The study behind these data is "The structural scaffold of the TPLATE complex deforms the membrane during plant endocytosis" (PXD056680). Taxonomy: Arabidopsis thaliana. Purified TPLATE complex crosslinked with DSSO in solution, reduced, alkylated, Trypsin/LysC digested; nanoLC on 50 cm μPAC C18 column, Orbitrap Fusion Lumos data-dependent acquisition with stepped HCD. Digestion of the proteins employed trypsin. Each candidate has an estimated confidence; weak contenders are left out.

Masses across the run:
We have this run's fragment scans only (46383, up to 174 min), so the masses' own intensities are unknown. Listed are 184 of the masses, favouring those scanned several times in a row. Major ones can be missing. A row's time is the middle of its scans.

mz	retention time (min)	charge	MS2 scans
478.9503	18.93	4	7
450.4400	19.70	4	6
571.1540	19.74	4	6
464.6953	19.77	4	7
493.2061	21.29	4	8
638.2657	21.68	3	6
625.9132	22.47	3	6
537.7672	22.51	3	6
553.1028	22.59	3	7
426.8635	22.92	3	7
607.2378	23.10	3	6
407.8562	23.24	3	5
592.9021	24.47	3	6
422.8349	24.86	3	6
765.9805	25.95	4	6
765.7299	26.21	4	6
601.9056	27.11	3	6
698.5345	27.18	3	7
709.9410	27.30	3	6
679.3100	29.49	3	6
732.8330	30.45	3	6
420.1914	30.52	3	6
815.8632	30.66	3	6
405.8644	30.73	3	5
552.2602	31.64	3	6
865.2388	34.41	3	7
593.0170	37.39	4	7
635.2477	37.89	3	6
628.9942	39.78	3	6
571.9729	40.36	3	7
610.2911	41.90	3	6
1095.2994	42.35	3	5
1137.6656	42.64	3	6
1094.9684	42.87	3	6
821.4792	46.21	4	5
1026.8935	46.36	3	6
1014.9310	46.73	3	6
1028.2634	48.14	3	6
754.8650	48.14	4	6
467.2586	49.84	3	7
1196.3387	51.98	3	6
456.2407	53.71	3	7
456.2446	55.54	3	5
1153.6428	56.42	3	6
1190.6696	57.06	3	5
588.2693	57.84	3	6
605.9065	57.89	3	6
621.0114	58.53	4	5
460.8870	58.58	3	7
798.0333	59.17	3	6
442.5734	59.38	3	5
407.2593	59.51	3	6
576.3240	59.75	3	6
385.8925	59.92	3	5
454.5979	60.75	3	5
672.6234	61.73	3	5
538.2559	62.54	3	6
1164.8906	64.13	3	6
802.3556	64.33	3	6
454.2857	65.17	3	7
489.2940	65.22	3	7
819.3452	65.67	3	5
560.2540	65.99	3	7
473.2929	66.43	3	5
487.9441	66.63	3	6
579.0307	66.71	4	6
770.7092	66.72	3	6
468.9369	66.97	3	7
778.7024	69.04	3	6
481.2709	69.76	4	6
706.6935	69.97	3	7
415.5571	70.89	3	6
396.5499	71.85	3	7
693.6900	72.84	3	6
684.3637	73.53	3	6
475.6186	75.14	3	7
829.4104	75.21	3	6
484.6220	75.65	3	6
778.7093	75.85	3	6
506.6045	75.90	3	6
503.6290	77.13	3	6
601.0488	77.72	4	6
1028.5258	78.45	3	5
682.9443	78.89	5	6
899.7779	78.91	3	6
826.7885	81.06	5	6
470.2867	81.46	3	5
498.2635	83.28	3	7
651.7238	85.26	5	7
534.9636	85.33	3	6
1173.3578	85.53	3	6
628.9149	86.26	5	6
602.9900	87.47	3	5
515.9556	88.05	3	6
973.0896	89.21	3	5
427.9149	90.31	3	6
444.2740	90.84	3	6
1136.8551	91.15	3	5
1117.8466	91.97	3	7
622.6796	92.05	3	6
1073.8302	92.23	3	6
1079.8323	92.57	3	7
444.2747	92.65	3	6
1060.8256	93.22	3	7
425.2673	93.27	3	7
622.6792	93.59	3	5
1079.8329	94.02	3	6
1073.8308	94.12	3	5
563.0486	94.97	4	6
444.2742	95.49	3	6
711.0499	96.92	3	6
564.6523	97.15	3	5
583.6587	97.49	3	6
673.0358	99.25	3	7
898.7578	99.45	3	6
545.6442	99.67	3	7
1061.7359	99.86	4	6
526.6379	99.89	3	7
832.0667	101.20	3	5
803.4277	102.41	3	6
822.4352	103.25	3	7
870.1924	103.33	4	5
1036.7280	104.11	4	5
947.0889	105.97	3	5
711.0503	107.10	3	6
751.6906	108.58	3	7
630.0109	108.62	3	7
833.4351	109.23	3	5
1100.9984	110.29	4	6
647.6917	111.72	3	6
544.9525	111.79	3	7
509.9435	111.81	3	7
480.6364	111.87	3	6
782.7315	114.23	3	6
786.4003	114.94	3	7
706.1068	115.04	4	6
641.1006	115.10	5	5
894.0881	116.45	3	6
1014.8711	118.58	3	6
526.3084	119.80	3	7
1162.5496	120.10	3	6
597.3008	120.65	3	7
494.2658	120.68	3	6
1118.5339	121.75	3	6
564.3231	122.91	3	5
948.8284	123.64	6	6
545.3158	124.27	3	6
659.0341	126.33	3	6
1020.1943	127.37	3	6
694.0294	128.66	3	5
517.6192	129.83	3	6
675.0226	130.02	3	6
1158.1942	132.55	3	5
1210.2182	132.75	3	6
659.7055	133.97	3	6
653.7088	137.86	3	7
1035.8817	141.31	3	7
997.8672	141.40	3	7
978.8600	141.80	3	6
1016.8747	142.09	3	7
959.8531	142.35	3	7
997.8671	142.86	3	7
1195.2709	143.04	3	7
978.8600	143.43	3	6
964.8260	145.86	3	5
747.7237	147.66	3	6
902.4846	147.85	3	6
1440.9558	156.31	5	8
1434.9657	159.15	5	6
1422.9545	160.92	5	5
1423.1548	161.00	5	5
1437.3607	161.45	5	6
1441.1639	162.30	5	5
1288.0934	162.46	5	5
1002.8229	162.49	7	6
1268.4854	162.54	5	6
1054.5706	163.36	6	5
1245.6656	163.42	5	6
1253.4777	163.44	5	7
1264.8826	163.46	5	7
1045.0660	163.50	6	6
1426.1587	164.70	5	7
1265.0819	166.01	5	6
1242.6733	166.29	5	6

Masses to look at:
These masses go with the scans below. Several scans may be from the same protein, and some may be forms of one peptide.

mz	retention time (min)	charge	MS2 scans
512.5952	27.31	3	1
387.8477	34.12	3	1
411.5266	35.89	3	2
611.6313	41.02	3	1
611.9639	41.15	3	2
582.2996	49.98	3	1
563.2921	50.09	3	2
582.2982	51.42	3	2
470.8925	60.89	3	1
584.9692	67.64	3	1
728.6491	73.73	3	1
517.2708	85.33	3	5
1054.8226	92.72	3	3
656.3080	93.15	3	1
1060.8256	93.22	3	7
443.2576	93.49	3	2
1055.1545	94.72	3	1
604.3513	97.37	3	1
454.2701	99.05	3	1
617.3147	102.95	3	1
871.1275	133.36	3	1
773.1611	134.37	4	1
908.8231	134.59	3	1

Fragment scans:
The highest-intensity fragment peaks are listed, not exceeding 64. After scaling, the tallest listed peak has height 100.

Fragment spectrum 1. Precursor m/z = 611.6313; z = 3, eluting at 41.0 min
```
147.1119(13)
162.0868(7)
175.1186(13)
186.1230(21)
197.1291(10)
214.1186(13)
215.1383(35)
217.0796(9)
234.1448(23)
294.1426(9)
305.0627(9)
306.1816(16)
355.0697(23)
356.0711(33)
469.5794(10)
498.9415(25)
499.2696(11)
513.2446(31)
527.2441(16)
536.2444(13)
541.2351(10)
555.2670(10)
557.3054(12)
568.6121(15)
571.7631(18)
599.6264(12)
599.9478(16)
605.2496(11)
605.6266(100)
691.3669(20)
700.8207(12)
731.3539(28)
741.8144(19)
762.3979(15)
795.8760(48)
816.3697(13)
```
Peak annotations:
147.1119 → y1 +K
234.1448 → y2 +S
691.3669 → y7
762.3979 → y8 +A
731.3539 → y13^2
795.8760 → y14^2 +E
568.6121 → y15^3 +L
536.2444 → b8^2
571.7631 → b9^2 +A
527.2441 → b8-H2O^2
215.1383 → a2
605.6266 → precursor-H2O^3
214.1186 → int AAA
217.0796 → int DT
Candidate: ELEEYRNHAAADTVSK, probability 90%
Protein: Protein TPLATE (TPLATE, F4J8D3)

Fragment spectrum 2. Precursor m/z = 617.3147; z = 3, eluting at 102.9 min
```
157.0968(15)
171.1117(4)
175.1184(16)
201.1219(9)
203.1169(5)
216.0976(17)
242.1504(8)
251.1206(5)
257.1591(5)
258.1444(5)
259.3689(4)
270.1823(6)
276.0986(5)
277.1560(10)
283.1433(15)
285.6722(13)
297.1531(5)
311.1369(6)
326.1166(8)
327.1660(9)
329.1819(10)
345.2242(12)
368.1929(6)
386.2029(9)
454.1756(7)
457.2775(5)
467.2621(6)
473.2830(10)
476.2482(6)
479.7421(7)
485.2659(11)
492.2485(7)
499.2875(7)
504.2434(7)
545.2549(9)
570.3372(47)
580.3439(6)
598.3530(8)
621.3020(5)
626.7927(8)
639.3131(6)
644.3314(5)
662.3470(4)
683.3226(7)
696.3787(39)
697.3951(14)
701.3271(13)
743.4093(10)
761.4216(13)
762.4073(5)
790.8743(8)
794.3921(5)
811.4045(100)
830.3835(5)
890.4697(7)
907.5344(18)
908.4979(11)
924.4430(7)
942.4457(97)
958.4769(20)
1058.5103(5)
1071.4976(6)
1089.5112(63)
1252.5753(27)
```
Peak annotations:
175.1184 → y1 +R
345.2242 → y3 +AV
473.2830 → y4 +Q
570.3372 → y5 +P
285.6722 → y5^2
696.3787 → y7 +GS(-h2o)
811.4045 → y8 +D
942.4457 → y9 +M
1089.5112 → y10 +F
545.2549 → y10^2
1252.5753 → y11 +Y
626.7927 → y11^2
683.3226 → y12^2 +L
790.8743 → y15^2 +SGA
157.0968 → b2 +VG
270.1823 → b3 +L
485.2659 → b6 +SGA
598.3530 → b7 +L
761.4216 → b8 +Y
908.4979 → b9 +F
257.1591 → y2-NH3
277.1560 → y5-NH3^2
794.3921 → y8-NH3
924.4430 → y9-H2O
1071.4976 → y10-H2O
467.2621 → b6-H2O
580.3439 → b7-H2O
743.4093 → b8-H2O
890.4697 → b9-H2O
457.2775 → a6
171.1117 → int GL
201.1219 → int LS
216.0976 → int SGA
242.1504 → int GAL
258.1444 → int GLS
283.1433 → int YF-CO
297.1531 → int PQA
311.1369 → int YF
329.1819 → int LSGA
Candidate: VGLSGALYFMDGS(-h2o)PQAVR, probability 85%
Protein: Protein TPLATE (TPLATE, F4J8D3)

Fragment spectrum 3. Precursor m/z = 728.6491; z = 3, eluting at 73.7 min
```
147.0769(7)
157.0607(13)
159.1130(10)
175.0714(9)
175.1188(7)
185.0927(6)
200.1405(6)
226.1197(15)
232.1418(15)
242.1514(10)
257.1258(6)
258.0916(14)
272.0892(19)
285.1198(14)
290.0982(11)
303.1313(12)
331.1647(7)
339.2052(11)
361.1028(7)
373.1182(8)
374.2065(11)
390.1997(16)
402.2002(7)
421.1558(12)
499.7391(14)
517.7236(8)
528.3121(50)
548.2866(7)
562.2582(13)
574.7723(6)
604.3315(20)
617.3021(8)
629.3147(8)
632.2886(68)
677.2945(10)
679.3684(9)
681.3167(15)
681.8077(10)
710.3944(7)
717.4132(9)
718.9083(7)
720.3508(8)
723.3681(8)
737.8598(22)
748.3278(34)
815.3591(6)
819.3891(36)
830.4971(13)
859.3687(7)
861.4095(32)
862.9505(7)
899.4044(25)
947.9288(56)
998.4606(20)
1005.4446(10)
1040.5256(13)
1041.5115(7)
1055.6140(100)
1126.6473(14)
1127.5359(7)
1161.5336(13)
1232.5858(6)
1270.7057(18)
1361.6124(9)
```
Peak annotations:
175.1188 → y1 +R
232.1418 → y2 +G
562.2582 → y5 +TND
677.2945 → y6 +D
748.3278 → y7 +A
861.4095 → y8 +L
998.4606 → y9 +H
499.7391 → y9^2
1161.5336 → y10 +Y
1232.5858 → y11 +A
1361.6124 → y12 +E
681.3167 → y12^2
737.8598 → y13^2 +I
819.3891 → y14^2 +Y
899.4044 → y15^2 +C(cam)
947.9288 → y16^2 +P
632.2886 → y16^3
1005.4446 → y17^2 +D
175.0714 → b2 +SS
290.0982 → b3 +D
157.0607 → b2-H2O
272.0892 → b3-H2O
147.0769 → a2
373.1182 → int DPC(cam)
421.1558 → int PC(cam)Y
Candidate: SSDPC(cam)YIEAYHLADTNDGR, probability 99%
Protein: Protein TPLATE (TPLATE, F4J8D3)

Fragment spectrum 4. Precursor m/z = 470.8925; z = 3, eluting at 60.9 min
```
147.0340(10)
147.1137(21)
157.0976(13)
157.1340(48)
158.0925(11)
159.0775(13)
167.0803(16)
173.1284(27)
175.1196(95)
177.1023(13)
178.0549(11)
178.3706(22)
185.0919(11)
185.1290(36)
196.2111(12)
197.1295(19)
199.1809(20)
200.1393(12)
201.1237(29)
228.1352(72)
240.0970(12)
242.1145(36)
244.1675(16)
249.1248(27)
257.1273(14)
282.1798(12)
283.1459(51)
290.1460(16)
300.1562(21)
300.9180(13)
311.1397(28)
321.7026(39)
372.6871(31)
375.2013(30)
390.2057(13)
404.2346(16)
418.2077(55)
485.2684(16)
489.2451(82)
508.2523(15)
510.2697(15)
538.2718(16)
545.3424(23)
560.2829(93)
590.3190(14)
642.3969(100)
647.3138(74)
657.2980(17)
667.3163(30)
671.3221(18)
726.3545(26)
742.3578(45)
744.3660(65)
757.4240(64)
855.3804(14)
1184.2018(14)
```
Peak annotations:
175.1196 → y1 +R
290.1460 → y2 +D
418.2077 → y3 +Q
489.2451 → y4 +A
560.2829 → y5 +A
647.3138 → y6 +S
744.3660 → y7 +P
372.6871 → y7^2
228.1352 → b2 +VQ
375.2013 → b3 +F
538.2718 → b4 +Y
667.3163 → b5 +E
158.0925 → y1-NH3
726.3545 → y7-H2O
200.1393 → a2
510.2697 → a4
157.0976 → int PS-CO
159.0775 → int SA
167.0803 → int PS-H2O
185.0919 → int PS
283.1459 → int FY-CO
311.1397 → int FY
Candidate: VQFYEPSAAQDR, probability 99%
Protein: Protein TPLATE (TPLATE, F4J8D3)

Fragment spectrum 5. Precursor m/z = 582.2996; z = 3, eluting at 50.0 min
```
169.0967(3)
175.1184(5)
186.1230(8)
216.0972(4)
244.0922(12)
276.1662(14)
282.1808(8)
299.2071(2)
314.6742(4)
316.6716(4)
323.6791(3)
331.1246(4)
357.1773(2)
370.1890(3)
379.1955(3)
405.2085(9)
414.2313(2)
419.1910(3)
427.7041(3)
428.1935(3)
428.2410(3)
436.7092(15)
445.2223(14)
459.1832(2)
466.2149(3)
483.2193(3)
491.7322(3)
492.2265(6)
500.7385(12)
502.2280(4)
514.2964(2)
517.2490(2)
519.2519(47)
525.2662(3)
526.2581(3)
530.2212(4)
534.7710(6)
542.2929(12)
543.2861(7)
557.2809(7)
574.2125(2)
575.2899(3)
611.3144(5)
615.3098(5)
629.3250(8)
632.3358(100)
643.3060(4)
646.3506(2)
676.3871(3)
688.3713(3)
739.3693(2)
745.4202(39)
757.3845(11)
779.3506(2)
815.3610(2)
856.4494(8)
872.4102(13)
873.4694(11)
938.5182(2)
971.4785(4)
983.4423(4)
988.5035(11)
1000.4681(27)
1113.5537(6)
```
Peak annotations:
175.1184 → y1 +R
276.1662 → y2 +T
405.2085 → y3 +E
519.2519 → y4 +N
632.3358 → y5 +L
316.6716 → y5^2
745.4202 → y6 +I
988.5035 → y8 +DQ
299.2071 → b2 +(cam)-LK
414.2313 → b3 +D
542.2929 → b5 +GA
629.3250 → b6 +S
757.3845 → b7 +Q
379.1955 → b7^2
872.4102 → b8 +D
436.7092 → b8^2
1000.4681 → b9 +Q
500.7385 → b9^2
1113.5537 → b10 +I
557.2809 → b10^2
502.2280 → y4-NH3
615.3098 → y5-NH3
856.4494 → y7-NH3
428.2410 → y7-H2O^2
971.4785 → y8-NH3
282.1808 → b2-NH3
525.2662 → b5-NH3
611.3144 → b6-H2O
739.3693 → b7-H2O
370.1890 → b7-H2O^2
427.7041 → b8-H2O^2
428.1935 → b8-NH3^2
983.4423 → b9-NH3
491.7322 → b9-H2O^2
492.2265 → b9-NH3^2
514.2964 → a5
216.0972 → int SQ
244.0922 → int QD
331.1246 → int SQD
357.1773 → int DQI
459.1832 → int SQDQ
Candidate: (cam)-LKDGASQDQILNETR, probability 50%; LK(cam)DGASQDQILNETR, probability 20%
Localization is not certain.
Protein: Protein TPLATE (TPLATE, F4J8D3), if the peptide is right

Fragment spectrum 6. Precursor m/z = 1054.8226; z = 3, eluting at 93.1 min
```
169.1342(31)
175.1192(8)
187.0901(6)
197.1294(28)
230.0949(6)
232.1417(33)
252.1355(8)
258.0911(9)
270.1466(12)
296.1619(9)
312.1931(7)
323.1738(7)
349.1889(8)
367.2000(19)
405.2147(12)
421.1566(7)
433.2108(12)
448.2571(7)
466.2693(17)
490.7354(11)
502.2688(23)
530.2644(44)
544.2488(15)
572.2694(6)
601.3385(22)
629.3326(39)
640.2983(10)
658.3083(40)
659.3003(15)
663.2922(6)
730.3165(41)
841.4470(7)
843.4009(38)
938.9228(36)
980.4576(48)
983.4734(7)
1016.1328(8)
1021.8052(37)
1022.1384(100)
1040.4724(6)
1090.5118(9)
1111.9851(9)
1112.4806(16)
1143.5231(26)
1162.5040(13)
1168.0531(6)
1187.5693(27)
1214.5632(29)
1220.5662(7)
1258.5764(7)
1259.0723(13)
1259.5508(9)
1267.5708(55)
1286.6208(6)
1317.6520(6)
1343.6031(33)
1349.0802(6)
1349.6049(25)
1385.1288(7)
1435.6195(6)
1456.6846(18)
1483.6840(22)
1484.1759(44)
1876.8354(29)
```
Peak annotations:
175.1192 → y1 +R
232.1417 → y2 +G
544.2488 → y5 +TND(-h2o)
730.3165 → y7 +AD
843.4009 → y8 +L
980.4576 → y9 +H
490.7354 → y9^2
1143.5231 → y10 +Y
572.2694 → y10^2
1214.5632 → y11 +A
1343.6031 → y12 +E
1456.6846 → y13 +I
1876.8354 → y16 +PC(cam)Y
938.9228 → y16^2
1111.9851 → y20^2
1162.5040 → y21^2 +T
1267.5708 → y23^2 +PL
1483.6840 → y27^2
1021.8052 → y28^3 +P
197.1294 → b2 +VP
466.2693 → b5 +PTA
629.3326 → b6 +Y
1286.6208 → b13
1258.5764 → y23-H2O^2
1259.0723 → y23-NH3^2
448.2571 → b5-H2O
169.1342 → a2
601.3385 → a6
230.0949 → int PC(cam)-CO
252.1355 → int PTA-H2O
258.0911 → int PC(cam)
270.1466 → int PTA
296.1619 → int PPT
312.1931 → int PLT
367.2000 → int PPTA
421.1566 → int PC(cam)Y
433.2108 → int PTAY
530.2644 → int PPTAY
1022.1384 → y28^3 M+1
1112.4806 → y20^2 M+1
1484.1759 → y27^2 M+1
Candidate: VPPTAYPLTGSSDPC(cam)YIEAYHLADTND(-h2o)GR, probability 65%; VPPTAYPLTGSSDPC(cam)YIEAYHLADT(-h2o)NDGR, probability 20%
Localization is not certain.
Protein: Protein TPLATE (TPLATE, F4J8D3)

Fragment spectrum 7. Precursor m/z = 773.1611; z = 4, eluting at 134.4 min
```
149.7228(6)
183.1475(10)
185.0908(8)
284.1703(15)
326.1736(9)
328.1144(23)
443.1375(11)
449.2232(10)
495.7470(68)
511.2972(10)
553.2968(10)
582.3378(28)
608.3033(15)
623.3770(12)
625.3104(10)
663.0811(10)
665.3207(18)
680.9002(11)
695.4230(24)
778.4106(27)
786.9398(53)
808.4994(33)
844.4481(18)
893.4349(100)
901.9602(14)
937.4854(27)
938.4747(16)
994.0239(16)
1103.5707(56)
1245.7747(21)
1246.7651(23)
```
Peak annotations:
284.1703 → y2 +HK
511.2972 → y4 +NI
582.3378 → y5 +A
695.4230 → y6 +I
808.4994 → y7 +I
1245.7747 → y11
623.3770 → y11^2
680.9002 → y12^2 +D
786.9398 → y14^2 +PD
844.4481 → y15^2 +D
901.9602 → y16^2 +D
937.4854 → y17^2 +A
994.0239 → y18^2 +L
608.3033 → b5
665.3207 → b6 +G
778.4106 → b7 +L
893.4349 → b8 +D
495.7470 → b9^2 +P
1103.5707 → b10 +L
328.1144 → int DDP
443.1375 → int DDPD
Candidate: HIDLEGLDPLLADDPDDPLNIIIANIHK, probability 99%
Protein: Protein TPLATE (TPLATE, F4J8D3)

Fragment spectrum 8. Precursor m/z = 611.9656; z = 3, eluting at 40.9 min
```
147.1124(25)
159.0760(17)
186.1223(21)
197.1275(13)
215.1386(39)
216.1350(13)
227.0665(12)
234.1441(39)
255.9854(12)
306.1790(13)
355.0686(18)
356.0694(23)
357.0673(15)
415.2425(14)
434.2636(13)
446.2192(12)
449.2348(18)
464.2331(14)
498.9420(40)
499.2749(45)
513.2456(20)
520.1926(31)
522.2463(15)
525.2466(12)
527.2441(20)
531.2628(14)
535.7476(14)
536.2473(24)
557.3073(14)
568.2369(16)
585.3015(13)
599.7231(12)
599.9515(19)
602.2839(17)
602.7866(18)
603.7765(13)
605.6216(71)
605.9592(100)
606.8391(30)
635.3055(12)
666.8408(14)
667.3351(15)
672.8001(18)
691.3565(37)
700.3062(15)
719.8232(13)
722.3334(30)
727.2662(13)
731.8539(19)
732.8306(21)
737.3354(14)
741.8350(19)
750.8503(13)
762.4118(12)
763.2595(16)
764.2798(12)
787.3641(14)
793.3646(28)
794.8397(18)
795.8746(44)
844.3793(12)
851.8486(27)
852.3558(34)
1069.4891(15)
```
Peak annotations:
147.1124 → y1 +K
234.1441 → y2 +S
434.2636 → y4 +TV
691.3565 → y7 +AAD
762.4118 → y8 +A
585.3015 → y11^2 +RNH
666.8408 → y12^2 +Y
795.8746 → y14^2 +EE
536.2473 → b8^2
700.3062 → b12^2
750.8503 → b13^2 +T
216.1350 → y2-H2O
787.3641 → y14-NH3^2
527.2441 → b8-H2O^2
741.8350 → b13-H2O^2
215.1386 → a2
605.6216 → precursor-H2O^3
605.9592 → precursor-NH3^3
Candidate: ELEEYRNHAAADTVSK at M+1, probability 99%
Protein: Protein TPLATE (TPLATE, F4J8D3)

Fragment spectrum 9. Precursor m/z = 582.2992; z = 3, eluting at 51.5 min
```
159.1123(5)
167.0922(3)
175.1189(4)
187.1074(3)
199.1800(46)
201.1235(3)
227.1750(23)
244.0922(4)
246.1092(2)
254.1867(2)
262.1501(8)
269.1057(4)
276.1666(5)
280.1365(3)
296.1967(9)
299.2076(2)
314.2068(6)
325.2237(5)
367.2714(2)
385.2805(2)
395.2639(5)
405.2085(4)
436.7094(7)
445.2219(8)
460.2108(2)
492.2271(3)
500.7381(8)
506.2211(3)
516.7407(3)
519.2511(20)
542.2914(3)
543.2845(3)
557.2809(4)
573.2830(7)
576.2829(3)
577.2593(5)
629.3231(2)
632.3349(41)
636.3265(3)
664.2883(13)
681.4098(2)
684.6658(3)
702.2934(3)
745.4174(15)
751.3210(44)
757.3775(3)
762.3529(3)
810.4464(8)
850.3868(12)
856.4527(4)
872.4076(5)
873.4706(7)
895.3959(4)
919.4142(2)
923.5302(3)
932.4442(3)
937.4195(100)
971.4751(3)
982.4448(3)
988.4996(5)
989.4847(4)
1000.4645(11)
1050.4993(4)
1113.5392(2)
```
Peak annotations:
175.1189 → y1 +R
276.1666 → y2 +T
405.2085 → y3 +E
519.2511 → y4 +N
632.3349 → y5 +L
745.4174 → y6 +I
873.4706 → y7 +Q
988.4996 → y8 +D
299.2076 → b2 +(cam)-LK
542.2914 → b5 +DGA
629.3231 → b6 +S
757.3775 → b7 +Q
872.4076 → b8 +D
436.7094 → b8^2
1000.4645 → b9 +Q
500.7381 → b9^2
1113.5392 → b10 +I
557.2809 → b10^2
856.4527 → y7-NH3
971.4751 → y8-NH3
982.4448 → b9-H2O
492.2271 → b9-NH3^2
244.0922 → int DGA
Candidate: (cam)-LKDGASQDQILNETR, probability 55%; LK(cam)DGASQDQILNETR, probability 15%
Localization is not certain.
Protein: Protein TPLATE (TPLATE, F4J8D3), if the peptide is right

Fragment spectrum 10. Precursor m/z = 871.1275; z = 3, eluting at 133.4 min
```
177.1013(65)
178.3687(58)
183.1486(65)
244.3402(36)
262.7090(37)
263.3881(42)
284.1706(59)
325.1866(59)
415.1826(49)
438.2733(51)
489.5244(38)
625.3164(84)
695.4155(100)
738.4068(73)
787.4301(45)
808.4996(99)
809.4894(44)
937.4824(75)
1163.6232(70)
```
Compared with scan 7, the neutral mass is about 478.25 Da lighter. Shared peaks include that scan's y2, y6, y7 and y17^2. Moved by the same mass: that scan's b8 to 415.1826 (b4 here), b10 to 625.3164 (b6 here).
Peak annotations:
284.1706 → y2 +HK
695.4155 → y6
808.4996 → y7 +I
937.4824 → y17^2
415.1826 → b4
625.3164 → b6 +PL
738.4068 → b7 +L
325.1866 → int PLN
Candidate: EGLDPLLADDPDDPLNIIIANIHK, probability 90%
Protein: Protein TPLATE (TPLATE, F4J8D3)

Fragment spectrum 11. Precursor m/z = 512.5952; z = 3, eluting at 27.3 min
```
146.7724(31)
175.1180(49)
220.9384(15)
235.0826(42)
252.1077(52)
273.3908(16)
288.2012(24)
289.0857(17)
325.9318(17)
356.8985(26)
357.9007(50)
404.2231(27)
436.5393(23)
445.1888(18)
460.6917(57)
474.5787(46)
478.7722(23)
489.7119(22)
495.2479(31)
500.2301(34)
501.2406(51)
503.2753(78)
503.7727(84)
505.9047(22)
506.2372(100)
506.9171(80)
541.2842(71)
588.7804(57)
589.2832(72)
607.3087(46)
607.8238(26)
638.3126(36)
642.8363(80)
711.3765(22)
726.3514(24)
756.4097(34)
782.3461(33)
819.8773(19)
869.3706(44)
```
Peak annotations:
175.1180 → y1 +R
404.2231 → y3 +QT
541.2842 → y4 +H
756.4097 → y6 +SK
478.7722 → y8^2 +TV
607.3087 → y11^2 +AAD
642.8363 → y12^2 +A
711.3765 → y13^2 +H
474.5787 → y13^3
252.1077 → b2 +NH
235.0826 → b2-NH3
506.9171 → precursor-NH3^3
Candidate: NHAAADTVSKHQTR, probability 99%
Protein: Protein TPLATE (TPLATE, F4J8D3)

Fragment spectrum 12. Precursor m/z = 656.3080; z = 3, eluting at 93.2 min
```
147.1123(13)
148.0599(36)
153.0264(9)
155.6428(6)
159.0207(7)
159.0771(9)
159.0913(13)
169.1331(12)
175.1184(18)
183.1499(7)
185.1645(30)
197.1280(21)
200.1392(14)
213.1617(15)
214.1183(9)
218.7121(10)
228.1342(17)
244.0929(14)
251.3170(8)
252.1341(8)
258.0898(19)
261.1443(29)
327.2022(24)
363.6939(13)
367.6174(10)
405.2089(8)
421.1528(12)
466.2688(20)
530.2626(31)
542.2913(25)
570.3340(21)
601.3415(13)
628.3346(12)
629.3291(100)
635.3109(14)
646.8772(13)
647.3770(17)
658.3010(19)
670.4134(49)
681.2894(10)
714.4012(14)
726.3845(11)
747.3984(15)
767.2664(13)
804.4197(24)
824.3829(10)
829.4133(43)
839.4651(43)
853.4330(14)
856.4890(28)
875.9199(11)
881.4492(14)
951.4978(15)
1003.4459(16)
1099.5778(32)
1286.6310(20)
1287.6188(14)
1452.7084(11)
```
Peak annotations:
148.0599 → y1 +E
261.1443 → y2 +I
681.2894 → y5 +PC(cam)Y
197.1280 → b2 +VP
466.2688 → b5 +PTA
629.3291 → b6 +Y
726.3845 → b7 +P
839.4651 → b8 +L
1286.6310 → b13
169.1331 → a2
421.1528 → int PC(cam)Y
530.2626 → int PPTAY
Candidate: VPPTAYPLTGSSDPC(cam)YIE, probability 90%
Protein: Protein TPLATE (TPLATE, F4J8D3)

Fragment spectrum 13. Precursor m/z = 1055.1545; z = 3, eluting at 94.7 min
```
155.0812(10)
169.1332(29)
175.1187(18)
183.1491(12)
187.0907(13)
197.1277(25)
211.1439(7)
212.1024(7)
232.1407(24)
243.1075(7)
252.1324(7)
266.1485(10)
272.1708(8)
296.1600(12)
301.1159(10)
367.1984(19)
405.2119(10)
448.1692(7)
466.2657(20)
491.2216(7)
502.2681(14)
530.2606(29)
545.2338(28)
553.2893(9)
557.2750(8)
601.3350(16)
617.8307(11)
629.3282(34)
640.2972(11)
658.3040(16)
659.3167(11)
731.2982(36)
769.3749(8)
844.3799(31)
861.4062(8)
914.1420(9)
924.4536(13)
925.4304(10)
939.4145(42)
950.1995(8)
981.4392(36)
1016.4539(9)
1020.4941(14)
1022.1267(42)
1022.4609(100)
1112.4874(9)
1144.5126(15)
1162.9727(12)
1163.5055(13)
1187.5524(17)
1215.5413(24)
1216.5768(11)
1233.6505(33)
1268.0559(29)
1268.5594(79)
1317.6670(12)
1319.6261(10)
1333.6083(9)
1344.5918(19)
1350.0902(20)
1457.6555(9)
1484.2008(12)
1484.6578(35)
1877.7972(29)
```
Against scan 12, the neutral mass is about 1196.54 Da heavier. The peaks in common include scan 12's b2, b5 and b6. Moved by the same mass: that scan's y1 to 1344.5918 (y12 here), y2 to 1457.6555 (y13 here), y5 to 1877.7972 (y16 here).
Peak annotations:
175.1187 → y1 +R
232.1407 → y2 +G
545.2338 → y5 +TN(-nh3)D
731.2982 → y7 +AD
844.3799 → y8 +L
981.4392 → y9 +H
491.2216 → y9^2
1144.5126 → y10 +Y
1215.5413 → y11 +A
1344.5918 → y12 +E
1457.6555 → y13 +I
1877.7972 → y16 +PC(cam)Y
939.4145 → y16^2
1112.4874 → y20^2
1162.9727 → y21^2 +T
1268.0559 → y23^2 +PL
1022.1267 → y28^3
197.1277 → b2 +VP
466.2657 → b5 +PTA
629.3282 → b6 +Y
169.1332 → a2
601.3350 → a6
296.1600 → int PPT
367.1984 → int PPTA
530.2606 → int PPTAY
1022.4609 → y28^3 M+1
1268.5594 → y23^2 M+1
Candidate: VPPTAYPLTGSSDPC(cam)YIEAYHLADTN(-nh3)DGR, probability 70%
Protein: Protein TPLATE (TPLATE, F4J8D3), if the peptide is right

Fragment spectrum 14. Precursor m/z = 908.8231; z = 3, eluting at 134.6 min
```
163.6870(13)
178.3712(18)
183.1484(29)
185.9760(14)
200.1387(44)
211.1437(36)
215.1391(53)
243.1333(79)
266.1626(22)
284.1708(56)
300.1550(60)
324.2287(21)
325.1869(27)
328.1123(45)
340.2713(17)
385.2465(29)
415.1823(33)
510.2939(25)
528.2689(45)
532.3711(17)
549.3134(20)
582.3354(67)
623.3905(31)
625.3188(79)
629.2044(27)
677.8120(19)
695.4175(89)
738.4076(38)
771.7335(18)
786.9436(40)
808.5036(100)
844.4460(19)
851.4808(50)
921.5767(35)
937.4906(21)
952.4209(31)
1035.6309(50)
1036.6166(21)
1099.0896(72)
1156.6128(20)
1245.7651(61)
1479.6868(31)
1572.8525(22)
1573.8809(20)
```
Against scan 10, the neutral mass is about 113.09 Da heavier. The peaks in common include scan 10's y2, y6, y7 and y17^2. Moved by the same mass: that scan's b4 to 528.2689 (b5 here), b6 to 738.4076 (b7 here), b7 to 851.4808 (b8 here).
Peak annotations:
284.1708 → y2 +HK
582.3354 → y5 +ANI
695.4175 → y6 +I
808.5036 → y7 +I
921.5767 → y8 +I
1035.6309 → y9 +N
1245.7651 → y11 +PL
623.3905 → y11^2
1572.8525 → y14 +PDD
786.9436 → y14^2
844.4460 → y15^2 +D
937.4906 → y17^2 +AD
1099.0896 → y20^2 +PLL
1156.6128 → y21^2 +D
243.1333 → b2 +LE
300.1550 → b3 +G
528.2689 → b5 +LD
625.3188 → b6 +P
738.4076 → b7 +L
851.4808 → b8 +L
1479.6868 → b14
266.1626 → y2-H2O
215.1391 → a2
183.1484 → int PL-CO
211.1437 → int PL
324.2287 → int PLL
325.1869 → int PLN
328.1123 → int DDP
415.1823 → int EGLD
510.2939 → int PLLAD
Candidate: LEGLDPLLADDPDDPLNIIIANIHK, probability 99%
Protein: Protein TPLATE (TPLATE, F4J8D3)

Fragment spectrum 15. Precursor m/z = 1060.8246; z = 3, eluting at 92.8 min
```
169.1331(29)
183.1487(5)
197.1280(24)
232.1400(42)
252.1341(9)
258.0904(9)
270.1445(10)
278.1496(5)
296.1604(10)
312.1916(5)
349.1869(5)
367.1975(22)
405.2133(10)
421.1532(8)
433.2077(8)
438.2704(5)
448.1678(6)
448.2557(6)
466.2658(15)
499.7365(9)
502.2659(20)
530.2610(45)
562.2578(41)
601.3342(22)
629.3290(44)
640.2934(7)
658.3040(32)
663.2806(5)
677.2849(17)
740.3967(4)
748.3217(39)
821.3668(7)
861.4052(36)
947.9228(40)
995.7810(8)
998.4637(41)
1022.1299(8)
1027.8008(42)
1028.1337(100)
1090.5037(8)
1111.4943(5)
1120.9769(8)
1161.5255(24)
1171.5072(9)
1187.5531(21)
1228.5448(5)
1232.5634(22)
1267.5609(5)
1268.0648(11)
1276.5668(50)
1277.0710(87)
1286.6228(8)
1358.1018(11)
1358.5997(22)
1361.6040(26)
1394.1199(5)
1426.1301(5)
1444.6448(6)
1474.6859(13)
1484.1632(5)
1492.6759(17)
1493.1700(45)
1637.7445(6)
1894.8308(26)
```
Compared with scan 3, this peptide measures about 996.53 Da heavier. Shared peaks include that scan's y7, y8, y9, y9^2, y10, y11, y12 and y16^2. Moved by the same mass: that scan's b3 to 1286.6228 (b13 here).
Peak annotations:
232.1400 → y2 +GR
562.2578 → y5 +TND
677.2849 → y6 +D
748.3217 → y7 +A
861.4052 → y8 +L
998.4637 → y9 +H
499.7365 → y9^2
1161.5255 → y10 +Y
1232.5634 → y11 +A
1361.6040 → y12 +E
1474.6859 → y13 +I
1637.7445 → y14 +Y
1894.8308 → y16 +PC(cam)
947.9228 → y16^2
1120.9769 → y20^2
1171.5072 → y21^2 +T
1276.5668 → y23^2 +PL
1358.1018 → y24^2 +Y
1492.6759 → y27^2 +PTA
1027.8008 → y28^3 +P
197.1280 → b2 +VP
466.2658 → b5 +PTA
629.3290 → b6 +Y
1286.6228 → b13
1267.5609 → y23-H2O^2
1268.0648 → y23-NH3^2
1484.1632 → y27-NH3^2
448.2557 → b5-H2O
169.1331 → a2
438.2704 → a5
601.3342 → a6
252.1341 → int PTA-H2O
258.0904 → int PC(cam)
270.1445 → int PTA
278.1496 → int PPT-H2O
296.1604 → int PPT
312.1916 → int PLT
367.1975 → int PPTA
421.1532 → int PC(cam)Y
433.2077 → int PTAY
530.2610 → int PPTAY
663.2806 → int PC(cam)YIE
1028.1337 → y28^3 M+1
1277.0710 → y23^2 M+1
1358.5997 → y24^2 M+1
1493.1700 → y27^2 M+1
Candidate: VPPTAYPLTGSSDPC(cam)YIEAYHLADTNDGR, probability 99%
Protein: Protein TPLATE (TPLATE, F4J8D3)

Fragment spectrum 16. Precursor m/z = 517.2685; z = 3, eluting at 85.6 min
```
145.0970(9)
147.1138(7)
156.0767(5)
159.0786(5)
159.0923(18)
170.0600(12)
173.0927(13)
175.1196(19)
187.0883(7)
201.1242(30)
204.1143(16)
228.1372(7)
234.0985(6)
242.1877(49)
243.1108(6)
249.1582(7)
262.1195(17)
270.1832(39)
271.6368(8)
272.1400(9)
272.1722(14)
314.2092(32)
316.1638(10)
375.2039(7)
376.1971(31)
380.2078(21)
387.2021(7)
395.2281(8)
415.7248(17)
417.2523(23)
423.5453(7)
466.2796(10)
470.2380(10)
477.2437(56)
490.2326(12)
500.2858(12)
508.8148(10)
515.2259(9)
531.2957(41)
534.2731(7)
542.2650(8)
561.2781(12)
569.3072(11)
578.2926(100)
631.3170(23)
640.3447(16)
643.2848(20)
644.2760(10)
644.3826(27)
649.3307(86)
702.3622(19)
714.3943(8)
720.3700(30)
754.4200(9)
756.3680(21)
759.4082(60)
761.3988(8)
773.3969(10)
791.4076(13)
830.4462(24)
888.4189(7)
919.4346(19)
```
Peak annotations:
175.1196 → y1 +R
376.1971 → y3 +SN
477.2437 → y4 +T
578.2926 → y5 +T
649.3307 → y6 +A
720.3700 → y7 +A
791.4076 → y8 +A
270.1832 → b2 +(cam)-VL
417.2523 → b3 +F
531.2957 → b4 +N
644.3826 → b5 +L
759.4082 → b6 +D
830.4462 → b7 +A
272.1400 → y2-NH3
631.3170 → y6-H2O
316.1638 → y6-H2O^2
702.3622 → y7-H2O
773.3969 → y8-H2O
387.2021 → y8-H2O^2
888.4189 → y9-H2O
242.1877 → a2
145.0970 → int AT-CO
173.0927 → int AT
228.1372 → int NL
262.1195 → int FN
375.2039 → int LFN
490.2326 → int FNLD
Candidate: (cam)-VLFNLDAAATTSNR, probability 75%
Protein: Protein TPLATE (TPLATE, F4J8D3), if the peptide is right

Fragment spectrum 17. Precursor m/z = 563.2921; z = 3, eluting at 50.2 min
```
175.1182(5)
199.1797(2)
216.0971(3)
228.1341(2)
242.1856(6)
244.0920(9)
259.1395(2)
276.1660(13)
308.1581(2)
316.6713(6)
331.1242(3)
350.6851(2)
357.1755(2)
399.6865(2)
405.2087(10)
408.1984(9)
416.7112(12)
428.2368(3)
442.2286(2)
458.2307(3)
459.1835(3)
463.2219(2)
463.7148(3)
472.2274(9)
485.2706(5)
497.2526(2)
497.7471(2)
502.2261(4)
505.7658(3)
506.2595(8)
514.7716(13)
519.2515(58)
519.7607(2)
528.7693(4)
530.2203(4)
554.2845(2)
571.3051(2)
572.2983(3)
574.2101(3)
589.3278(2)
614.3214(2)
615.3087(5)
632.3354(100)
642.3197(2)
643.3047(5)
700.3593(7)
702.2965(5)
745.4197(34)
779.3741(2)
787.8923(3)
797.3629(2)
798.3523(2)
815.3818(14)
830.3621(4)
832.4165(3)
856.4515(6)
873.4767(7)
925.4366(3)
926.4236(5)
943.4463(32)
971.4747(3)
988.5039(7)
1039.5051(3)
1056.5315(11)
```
Peak annotations:
175.1182 → y1 +R
276.1660 → y2 +T
405.2087 → y3 +E
519.2515 → y4 +N
632.3354 → y5 +L
316.6713 → y5^2
745.4197 → y6 +I
873.4767 → y7 +Q
988.5039 → y8 +D
787.8923 → y14^2
242.1856 → b2 +LK
485.2706 → b5 +DGA
572.2983 → b6 +S
700.3593 → b7 +Q
350.6851 → b7^2
815.3818 → b8 +D
408.1984 → b8^2
943.4463 → b9 +Q
472.2274 → b9^2
1056.5315 → b10 +I
528.7693 → b10^2
259.1395 → y2-NH3
502.2261 → y4-NH3
614.3214 → y5-H2O
615.3087 → y5-NH3
308.1581 → y5-NH3^2
856.4515 → y7-NH3
428.2368 → y7-H2O^2
971.4747 → y8-NH3
779.3741 → y14-NH3^2
399.6865 → b8-NH3^2
925.4366 → b9-H2O
926.4236 → b9-NH3
463.2219 → b9-H2O^2
463.7148 → b9-NH3^2
1039.5051 → b10-NH3
519.7607 → b10-H2O^2
216.0971 → int SQ
228.1341 → int LN
244.0920 → int QD
331.1242 → int SQD
357.1755 → int DQI
459.1835 → int SQDQ
Candidate: LKDGASQDQILNETR, probability 99%
Protein: Protein TPLATE (TPLATE, F4J8D3)

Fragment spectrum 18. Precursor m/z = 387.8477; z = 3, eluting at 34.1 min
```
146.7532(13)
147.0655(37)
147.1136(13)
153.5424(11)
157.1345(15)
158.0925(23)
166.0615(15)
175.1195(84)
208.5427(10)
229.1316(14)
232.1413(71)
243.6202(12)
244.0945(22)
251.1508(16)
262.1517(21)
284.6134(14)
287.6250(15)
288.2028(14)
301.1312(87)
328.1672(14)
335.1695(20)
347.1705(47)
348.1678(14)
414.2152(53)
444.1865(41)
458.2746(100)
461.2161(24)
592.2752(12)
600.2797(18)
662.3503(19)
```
Peak annotations:
175.1195 → y1 +R
232.1413 → y2 +G
347.1705 → y3 +D
461.2161 → y4 +N
301.1312 → b2 +YH
414.2152 → b3 +L
600.2797 → b5 +AD
158.0925 → y1-NH3
444.1865 → y4-NH3
251.1508 → int HL
Candidate: YHLADTNDGR, probability 99%
Protein: Protein TPLATE (TPLATE, F4J8D3)

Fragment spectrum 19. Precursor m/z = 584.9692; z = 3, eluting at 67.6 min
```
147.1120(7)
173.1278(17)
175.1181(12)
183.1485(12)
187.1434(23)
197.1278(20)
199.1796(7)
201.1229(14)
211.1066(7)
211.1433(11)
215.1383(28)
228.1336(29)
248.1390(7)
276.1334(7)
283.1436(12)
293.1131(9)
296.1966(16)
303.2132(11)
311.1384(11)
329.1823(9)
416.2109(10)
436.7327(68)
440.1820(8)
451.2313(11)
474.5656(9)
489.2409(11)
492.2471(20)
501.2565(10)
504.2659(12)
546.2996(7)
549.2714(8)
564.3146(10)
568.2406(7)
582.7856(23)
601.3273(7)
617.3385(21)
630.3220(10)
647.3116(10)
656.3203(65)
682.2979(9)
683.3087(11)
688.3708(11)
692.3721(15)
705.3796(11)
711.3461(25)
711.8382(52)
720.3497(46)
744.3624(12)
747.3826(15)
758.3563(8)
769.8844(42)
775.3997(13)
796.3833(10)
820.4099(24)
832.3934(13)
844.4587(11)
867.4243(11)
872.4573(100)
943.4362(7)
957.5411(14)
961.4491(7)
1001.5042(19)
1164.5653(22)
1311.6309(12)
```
Peak annotations:
147.1120 → y1 +K
303.2132 → y2 +R
546.2996 → y4 +QD
617.3385 → y5 +A
688.3708 → y6 +A
775.3997 → y7 +S
872.4573 → y8 +P
436.7327 → y8^2
1001.5042 → y9 +E
501.2565 → y9^2
1164.5653 → y10 +Y
582.7856 → y10^2
1311.6309 → y11 +F
656.3203 → y11^2
720.3497 → y12^2 +Q
769.8844 → y13^2 +V
820.4099 → y14^2 +T
215.1383 → b2 +LT
492.2471 → y9-H2O^2
647.3116 → y11-H2O^2
711.3461 → y12-H2O^2
711.8382 → y12-NH3^2
197.1278 → b2-H2O
296.1966 → b3-H2O
187.1434 → a2
173.1278 → int TV-CO
201.1229 → int TV
228.1336 → int VQ
248.1390 → int QF-CO
276.1334 → int QF
283.1436 → int FY-CO
293.1131 → int YE
311.1384 → int FY
329.1823 → int TVQ
440.1820 → int FYE
568.2406 → int QFYE
Candidate: LTVQFYEPSAAQDRK, probability 99%
Protein: Protein TPLATE (TPLATE, F4J8D3)

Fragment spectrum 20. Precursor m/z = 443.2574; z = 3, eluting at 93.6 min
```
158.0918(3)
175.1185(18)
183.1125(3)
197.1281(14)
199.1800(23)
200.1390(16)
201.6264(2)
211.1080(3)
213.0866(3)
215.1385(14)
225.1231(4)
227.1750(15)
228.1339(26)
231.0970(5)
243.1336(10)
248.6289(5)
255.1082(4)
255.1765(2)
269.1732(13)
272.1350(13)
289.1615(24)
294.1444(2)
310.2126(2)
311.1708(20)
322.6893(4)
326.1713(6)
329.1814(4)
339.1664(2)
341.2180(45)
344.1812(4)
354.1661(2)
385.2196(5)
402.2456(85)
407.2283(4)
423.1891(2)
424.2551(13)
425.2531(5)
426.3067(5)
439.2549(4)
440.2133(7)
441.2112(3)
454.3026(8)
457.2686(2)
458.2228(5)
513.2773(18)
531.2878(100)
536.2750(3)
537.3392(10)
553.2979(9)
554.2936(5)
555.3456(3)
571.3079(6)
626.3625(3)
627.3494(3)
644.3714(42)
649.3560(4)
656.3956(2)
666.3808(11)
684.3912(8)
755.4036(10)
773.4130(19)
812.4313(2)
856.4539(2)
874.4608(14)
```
Peak annotations:
175.1185 → y1 +R
289.1615 → y2 +N
402.2456 → y3 +L
201.6264 → y3^2
531.2878 → y4 +E
644.3714 → y5 +L
322.6893 → y5^2
773.4130 → y6 +E
874.4608 → y7 +T
227.1750 → b2 +II
341.2180 → b3 +N
454.3026 → b4 +L
555.3456 → b5 +T
684.3912 → b6 +E
158.0918 → y1-NH3
272.1350 → y2-NH3
385.2196 → y3-NH3
513.2773 → y4-H2O
626.3625 → y5-H2O
627.3494 → y5-NH3
755.4036 → y6-H2O
856.4539 → y7-H2O
537.3392 → b5-H2O
666.3808 → b6-H2O
199.1800 → a2
426.3067 → a4
656.3956 → a6
197.1281 → int LT-H2O
200.1390 → int IN-CO
213.0866 → int TE-H2O
215.1385 → int LT
225.1231 → int EL-H2O
228.1339 → int IN
231.0970 → int TE
243.1336 → int EL
311.1708 → int NLT-H2O
326.1713 → int LTE-H2O
329.1814 → int NLT
344.1812 → int LTE
457.2686 → int LTEL
458.2228 → int NLTE
Candidate: IINLTELELNR, probability 99%
Protein: Protein TPLATE (TPLATE, F4J8D3)

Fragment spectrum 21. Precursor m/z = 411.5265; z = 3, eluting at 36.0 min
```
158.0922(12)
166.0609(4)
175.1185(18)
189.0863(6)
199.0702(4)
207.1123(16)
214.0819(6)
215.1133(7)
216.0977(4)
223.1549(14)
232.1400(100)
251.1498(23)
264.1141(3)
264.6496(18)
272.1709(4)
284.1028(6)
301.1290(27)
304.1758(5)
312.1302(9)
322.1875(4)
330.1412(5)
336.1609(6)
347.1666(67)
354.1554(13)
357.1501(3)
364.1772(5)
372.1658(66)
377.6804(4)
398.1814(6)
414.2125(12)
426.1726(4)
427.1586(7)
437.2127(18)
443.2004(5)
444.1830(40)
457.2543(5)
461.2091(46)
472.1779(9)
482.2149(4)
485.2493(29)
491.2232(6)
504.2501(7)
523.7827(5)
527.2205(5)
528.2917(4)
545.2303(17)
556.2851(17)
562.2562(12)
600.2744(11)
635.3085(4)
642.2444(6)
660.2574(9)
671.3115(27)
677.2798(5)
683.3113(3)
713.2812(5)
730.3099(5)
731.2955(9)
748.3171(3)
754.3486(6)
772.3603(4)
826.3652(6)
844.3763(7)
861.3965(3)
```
Relative to scan 18, this peptide measures about 71.04 Da heavier. The peaks in common include that scan's y1, y2, y3 and y4. Shifted by that mass: scan 18's b2 to 372.1658 (b3 here), b3 to 485.2493 (b4 here), b5 to 671.3115 (b6 here).
Peak annotations:
175.1185 → y1 +R
232.1400 → y2 +G
347.1666 → y3 +D
461.2091 → y4 +N
562.2562 → y5 +T
677.2798 → y6 +D
748.3171 → y7 +A
861.3965 → y8 +L
372.1658 → b3 +AYH
485.2493 → b4 +L
556.2851 → b5 +A
671.3115 → b6 +D
336.1609 → b6^2
772.3603 → b7 +T
158.0922 → y1-NH3
215.1133 → y2-NH3
330.1412 → y3-NH3
443.2004 → y4-H2O
444.1830 → y4-NH3
545.2303 → y5-NH3
660.2574 → y6-NH3
730.3099 → y7-H2O
731.2955 → y7-NH3
844.3763 → y8-NH3
491.2232 → y9-NH3^2
354.1554 → b3-H2O
754.3486 → b7-H2O
377.6804 → b7-H2O^2
207.1123 → a2
457.2543 → a4
528.2917 → a5
216.0977 → int TN
223.1549 → int HL-CO
251.1498 → int HL
301.1290 → int YH
322.1875 → int HLA
414.2125 → int YHL
437.2127 → int HLAD
Candidate: AYHLADTNDGR, probability 99%
Protein: Protein TPLATE (TPLATE, F4J8D3)

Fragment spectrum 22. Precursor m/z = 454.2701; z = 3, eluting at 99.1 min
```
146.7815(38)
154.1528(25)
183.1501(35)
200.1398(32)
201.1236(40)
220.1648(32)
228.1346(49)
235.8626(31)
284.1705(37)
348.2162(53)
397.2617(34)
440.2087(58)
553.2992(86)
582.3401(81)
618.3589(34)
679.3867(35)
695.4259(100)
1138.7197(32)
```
Relative to scan 14, this peptide measures about 1363.66 Da lighter. Recurring here: that scan's y2, y5 and y6.
Peak annotations:
284.1705 → y2 +HK
397.2617 → y3 +I
582.3401 → y5 +AN
695.4259 → y6 +I
348.2162 → y6^2
440.2087 → b4
553.2992 → b5 +I
200.1398 → int LN-CO
228.1346 → int LN
Candidate: DPLNIIIANIHK, probability 99%
Protein: Protein TPLATE (TPLATE, F4J8D3)

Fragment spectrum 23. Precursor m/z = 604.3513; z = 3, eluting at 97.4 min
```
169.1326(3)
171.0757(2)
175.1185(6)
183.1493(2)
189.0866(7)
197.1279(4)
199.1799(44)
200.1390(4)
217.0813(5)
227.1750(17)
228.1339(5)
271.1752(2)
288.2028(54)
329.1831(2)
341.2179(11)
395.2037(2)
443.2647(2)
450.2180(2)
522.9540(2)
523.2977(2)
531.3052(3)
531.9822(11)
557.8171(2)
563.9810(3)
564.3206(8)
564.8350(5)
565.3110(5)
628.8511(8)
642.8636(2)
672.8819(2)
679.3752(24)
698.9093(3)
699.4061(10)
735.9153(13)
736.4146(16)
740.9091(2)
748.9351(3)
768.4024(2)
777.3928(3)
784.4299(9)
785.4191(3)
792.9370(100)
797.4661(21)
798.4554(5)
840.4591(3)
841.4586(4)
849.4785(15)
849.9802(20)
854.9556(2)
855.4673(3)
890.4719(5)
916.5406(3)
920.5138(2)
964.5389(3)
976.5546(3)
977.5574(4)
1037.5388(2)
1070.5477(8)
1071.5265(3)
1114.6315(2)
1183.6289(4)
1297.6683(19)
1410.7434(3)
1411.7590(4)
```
Relative to scan 20, the neutral mass is about 483.28 Da heavier. The peaks in common include that scan's b2, b3 and y1. Shifted by that mass, divided by the ion's charge: scan 20's y3^2 to 443.2647 (y7^2 here).
Peak annotations:
175.1185 → y1 +R
288.2028 → y2 +I
443.2647 → y7^2
628.8511 → y10^2 +ELE
679.3752 → y11^2 +T
735.9153 → y12^2 +L
792.9370 → y13^2 +N
849.4785 → y14^2 +I
227.1750 → b2 +II
341.2179 → b3 +N
797.4661 → b7
271.1752 → y2-NH3
784.4299 → y13-NH3^2
199.1799 → a2
200.1390 → int IN-CO
228.1339 → int IN
329.1831 → int NLT
736.4146 → y12^2 M+1
849.9802 → y14^2 M+1
Candidate: IINLTELELNRVDIR, probability 99%
Protein: Protein TPLATE (TPLATE, F4J8D3)
Looks chimeric with: SEPVIGLHGGALLGIGYR, charge 3, m/z 603.67; its peaks: b2 217.0813, y3 395.2037, y5 565.3110, b9 890.4719, y10 976.5546

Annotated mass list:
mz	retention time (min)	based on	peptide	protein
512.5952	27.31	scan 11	NHAAADTVSKHQTR	TPLATE
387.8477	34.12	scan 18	YHLADTNDGR	TPLATE
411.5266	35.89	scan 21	AYHLADTNDGR	TPLATE
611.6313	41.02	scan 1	ELEEYRNHAAADTVSK	TPLATE
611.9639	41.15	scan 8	ELEEYRNHAAADTVSK at M+1	TPLATE
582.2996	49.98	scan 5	(cam)-LKDGASQDQILNETR (uncertain)	TPLATE, if the peptide is right
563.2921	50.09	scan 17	LKDGASQDQILNETR	TPLATE
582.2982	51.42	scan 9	(cam)-LKDGASQDQILNETR (uncertain)	TPLATE, if the peptide is right
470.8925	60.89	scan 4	VQFYEPSAAQDR	TPLATE
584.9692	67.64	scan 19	LTVQFYEPSAAQDRK	TPLATE
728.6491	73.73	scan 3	SSDPC(cam)YIEAYHLADTNDGR	TPLATE
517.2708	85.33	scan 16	(cam)-VLFNLDAAATTSNR (uncertain)	TPLATE, if the peptide is right
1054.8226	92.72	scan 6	VPPTAYPLTGSSDPC(cam)YIEAYHLADTND(-h2o)GR (site uncertain)	TPLATE
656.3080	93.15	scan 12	VPPTAYPLTGSSDPC(cam)YIE	TPLATE
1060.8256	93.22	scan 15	VPPTAYPLTGSSDPC(cam)YIEAYHLADTNDGR	TPLATE
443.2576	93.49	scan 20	IINLTELELNR	TPLATE
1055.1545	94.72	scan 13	VPPTAYPLTGSSDPC(cam)YIEAYHLADTN(-nh3)DGR (uncertain)	TPLATE, if the peptide is right
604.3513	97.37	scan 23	IINLTELELNRVDIR	TPLATE
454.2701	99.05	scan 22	DPLNIIIANIHK	TPLATE
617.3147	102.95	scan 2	VGLSGALYFMDGS(-h2o)PQAVR	TPLATE
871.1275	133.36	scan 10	EGLDPLLADDPDDPLNIIIANIHK	TPLATE
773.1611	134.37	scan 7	HIDLEGLDPLLADDPDDPLNIIIANIHK	TPLATE
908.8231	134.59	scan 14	LEGLDPLLADDPDDPLNIIIANIHK	TPLATE

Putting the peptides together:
- Scans 1, 2, 3, 4, 6, 7, 8, 10, 11, 12, 14, 15, 17, 18, 19, 20, 21, 22 and 23: 17 peptides of Protein TPLATE (TPLATE, F4J8D3). These scans cover residues 549-563, 594-621, 663-682, 716-730, 765-793 and 800-832 of its 1176 residues. Scans 5, 9, 13 and 16 may belong here too.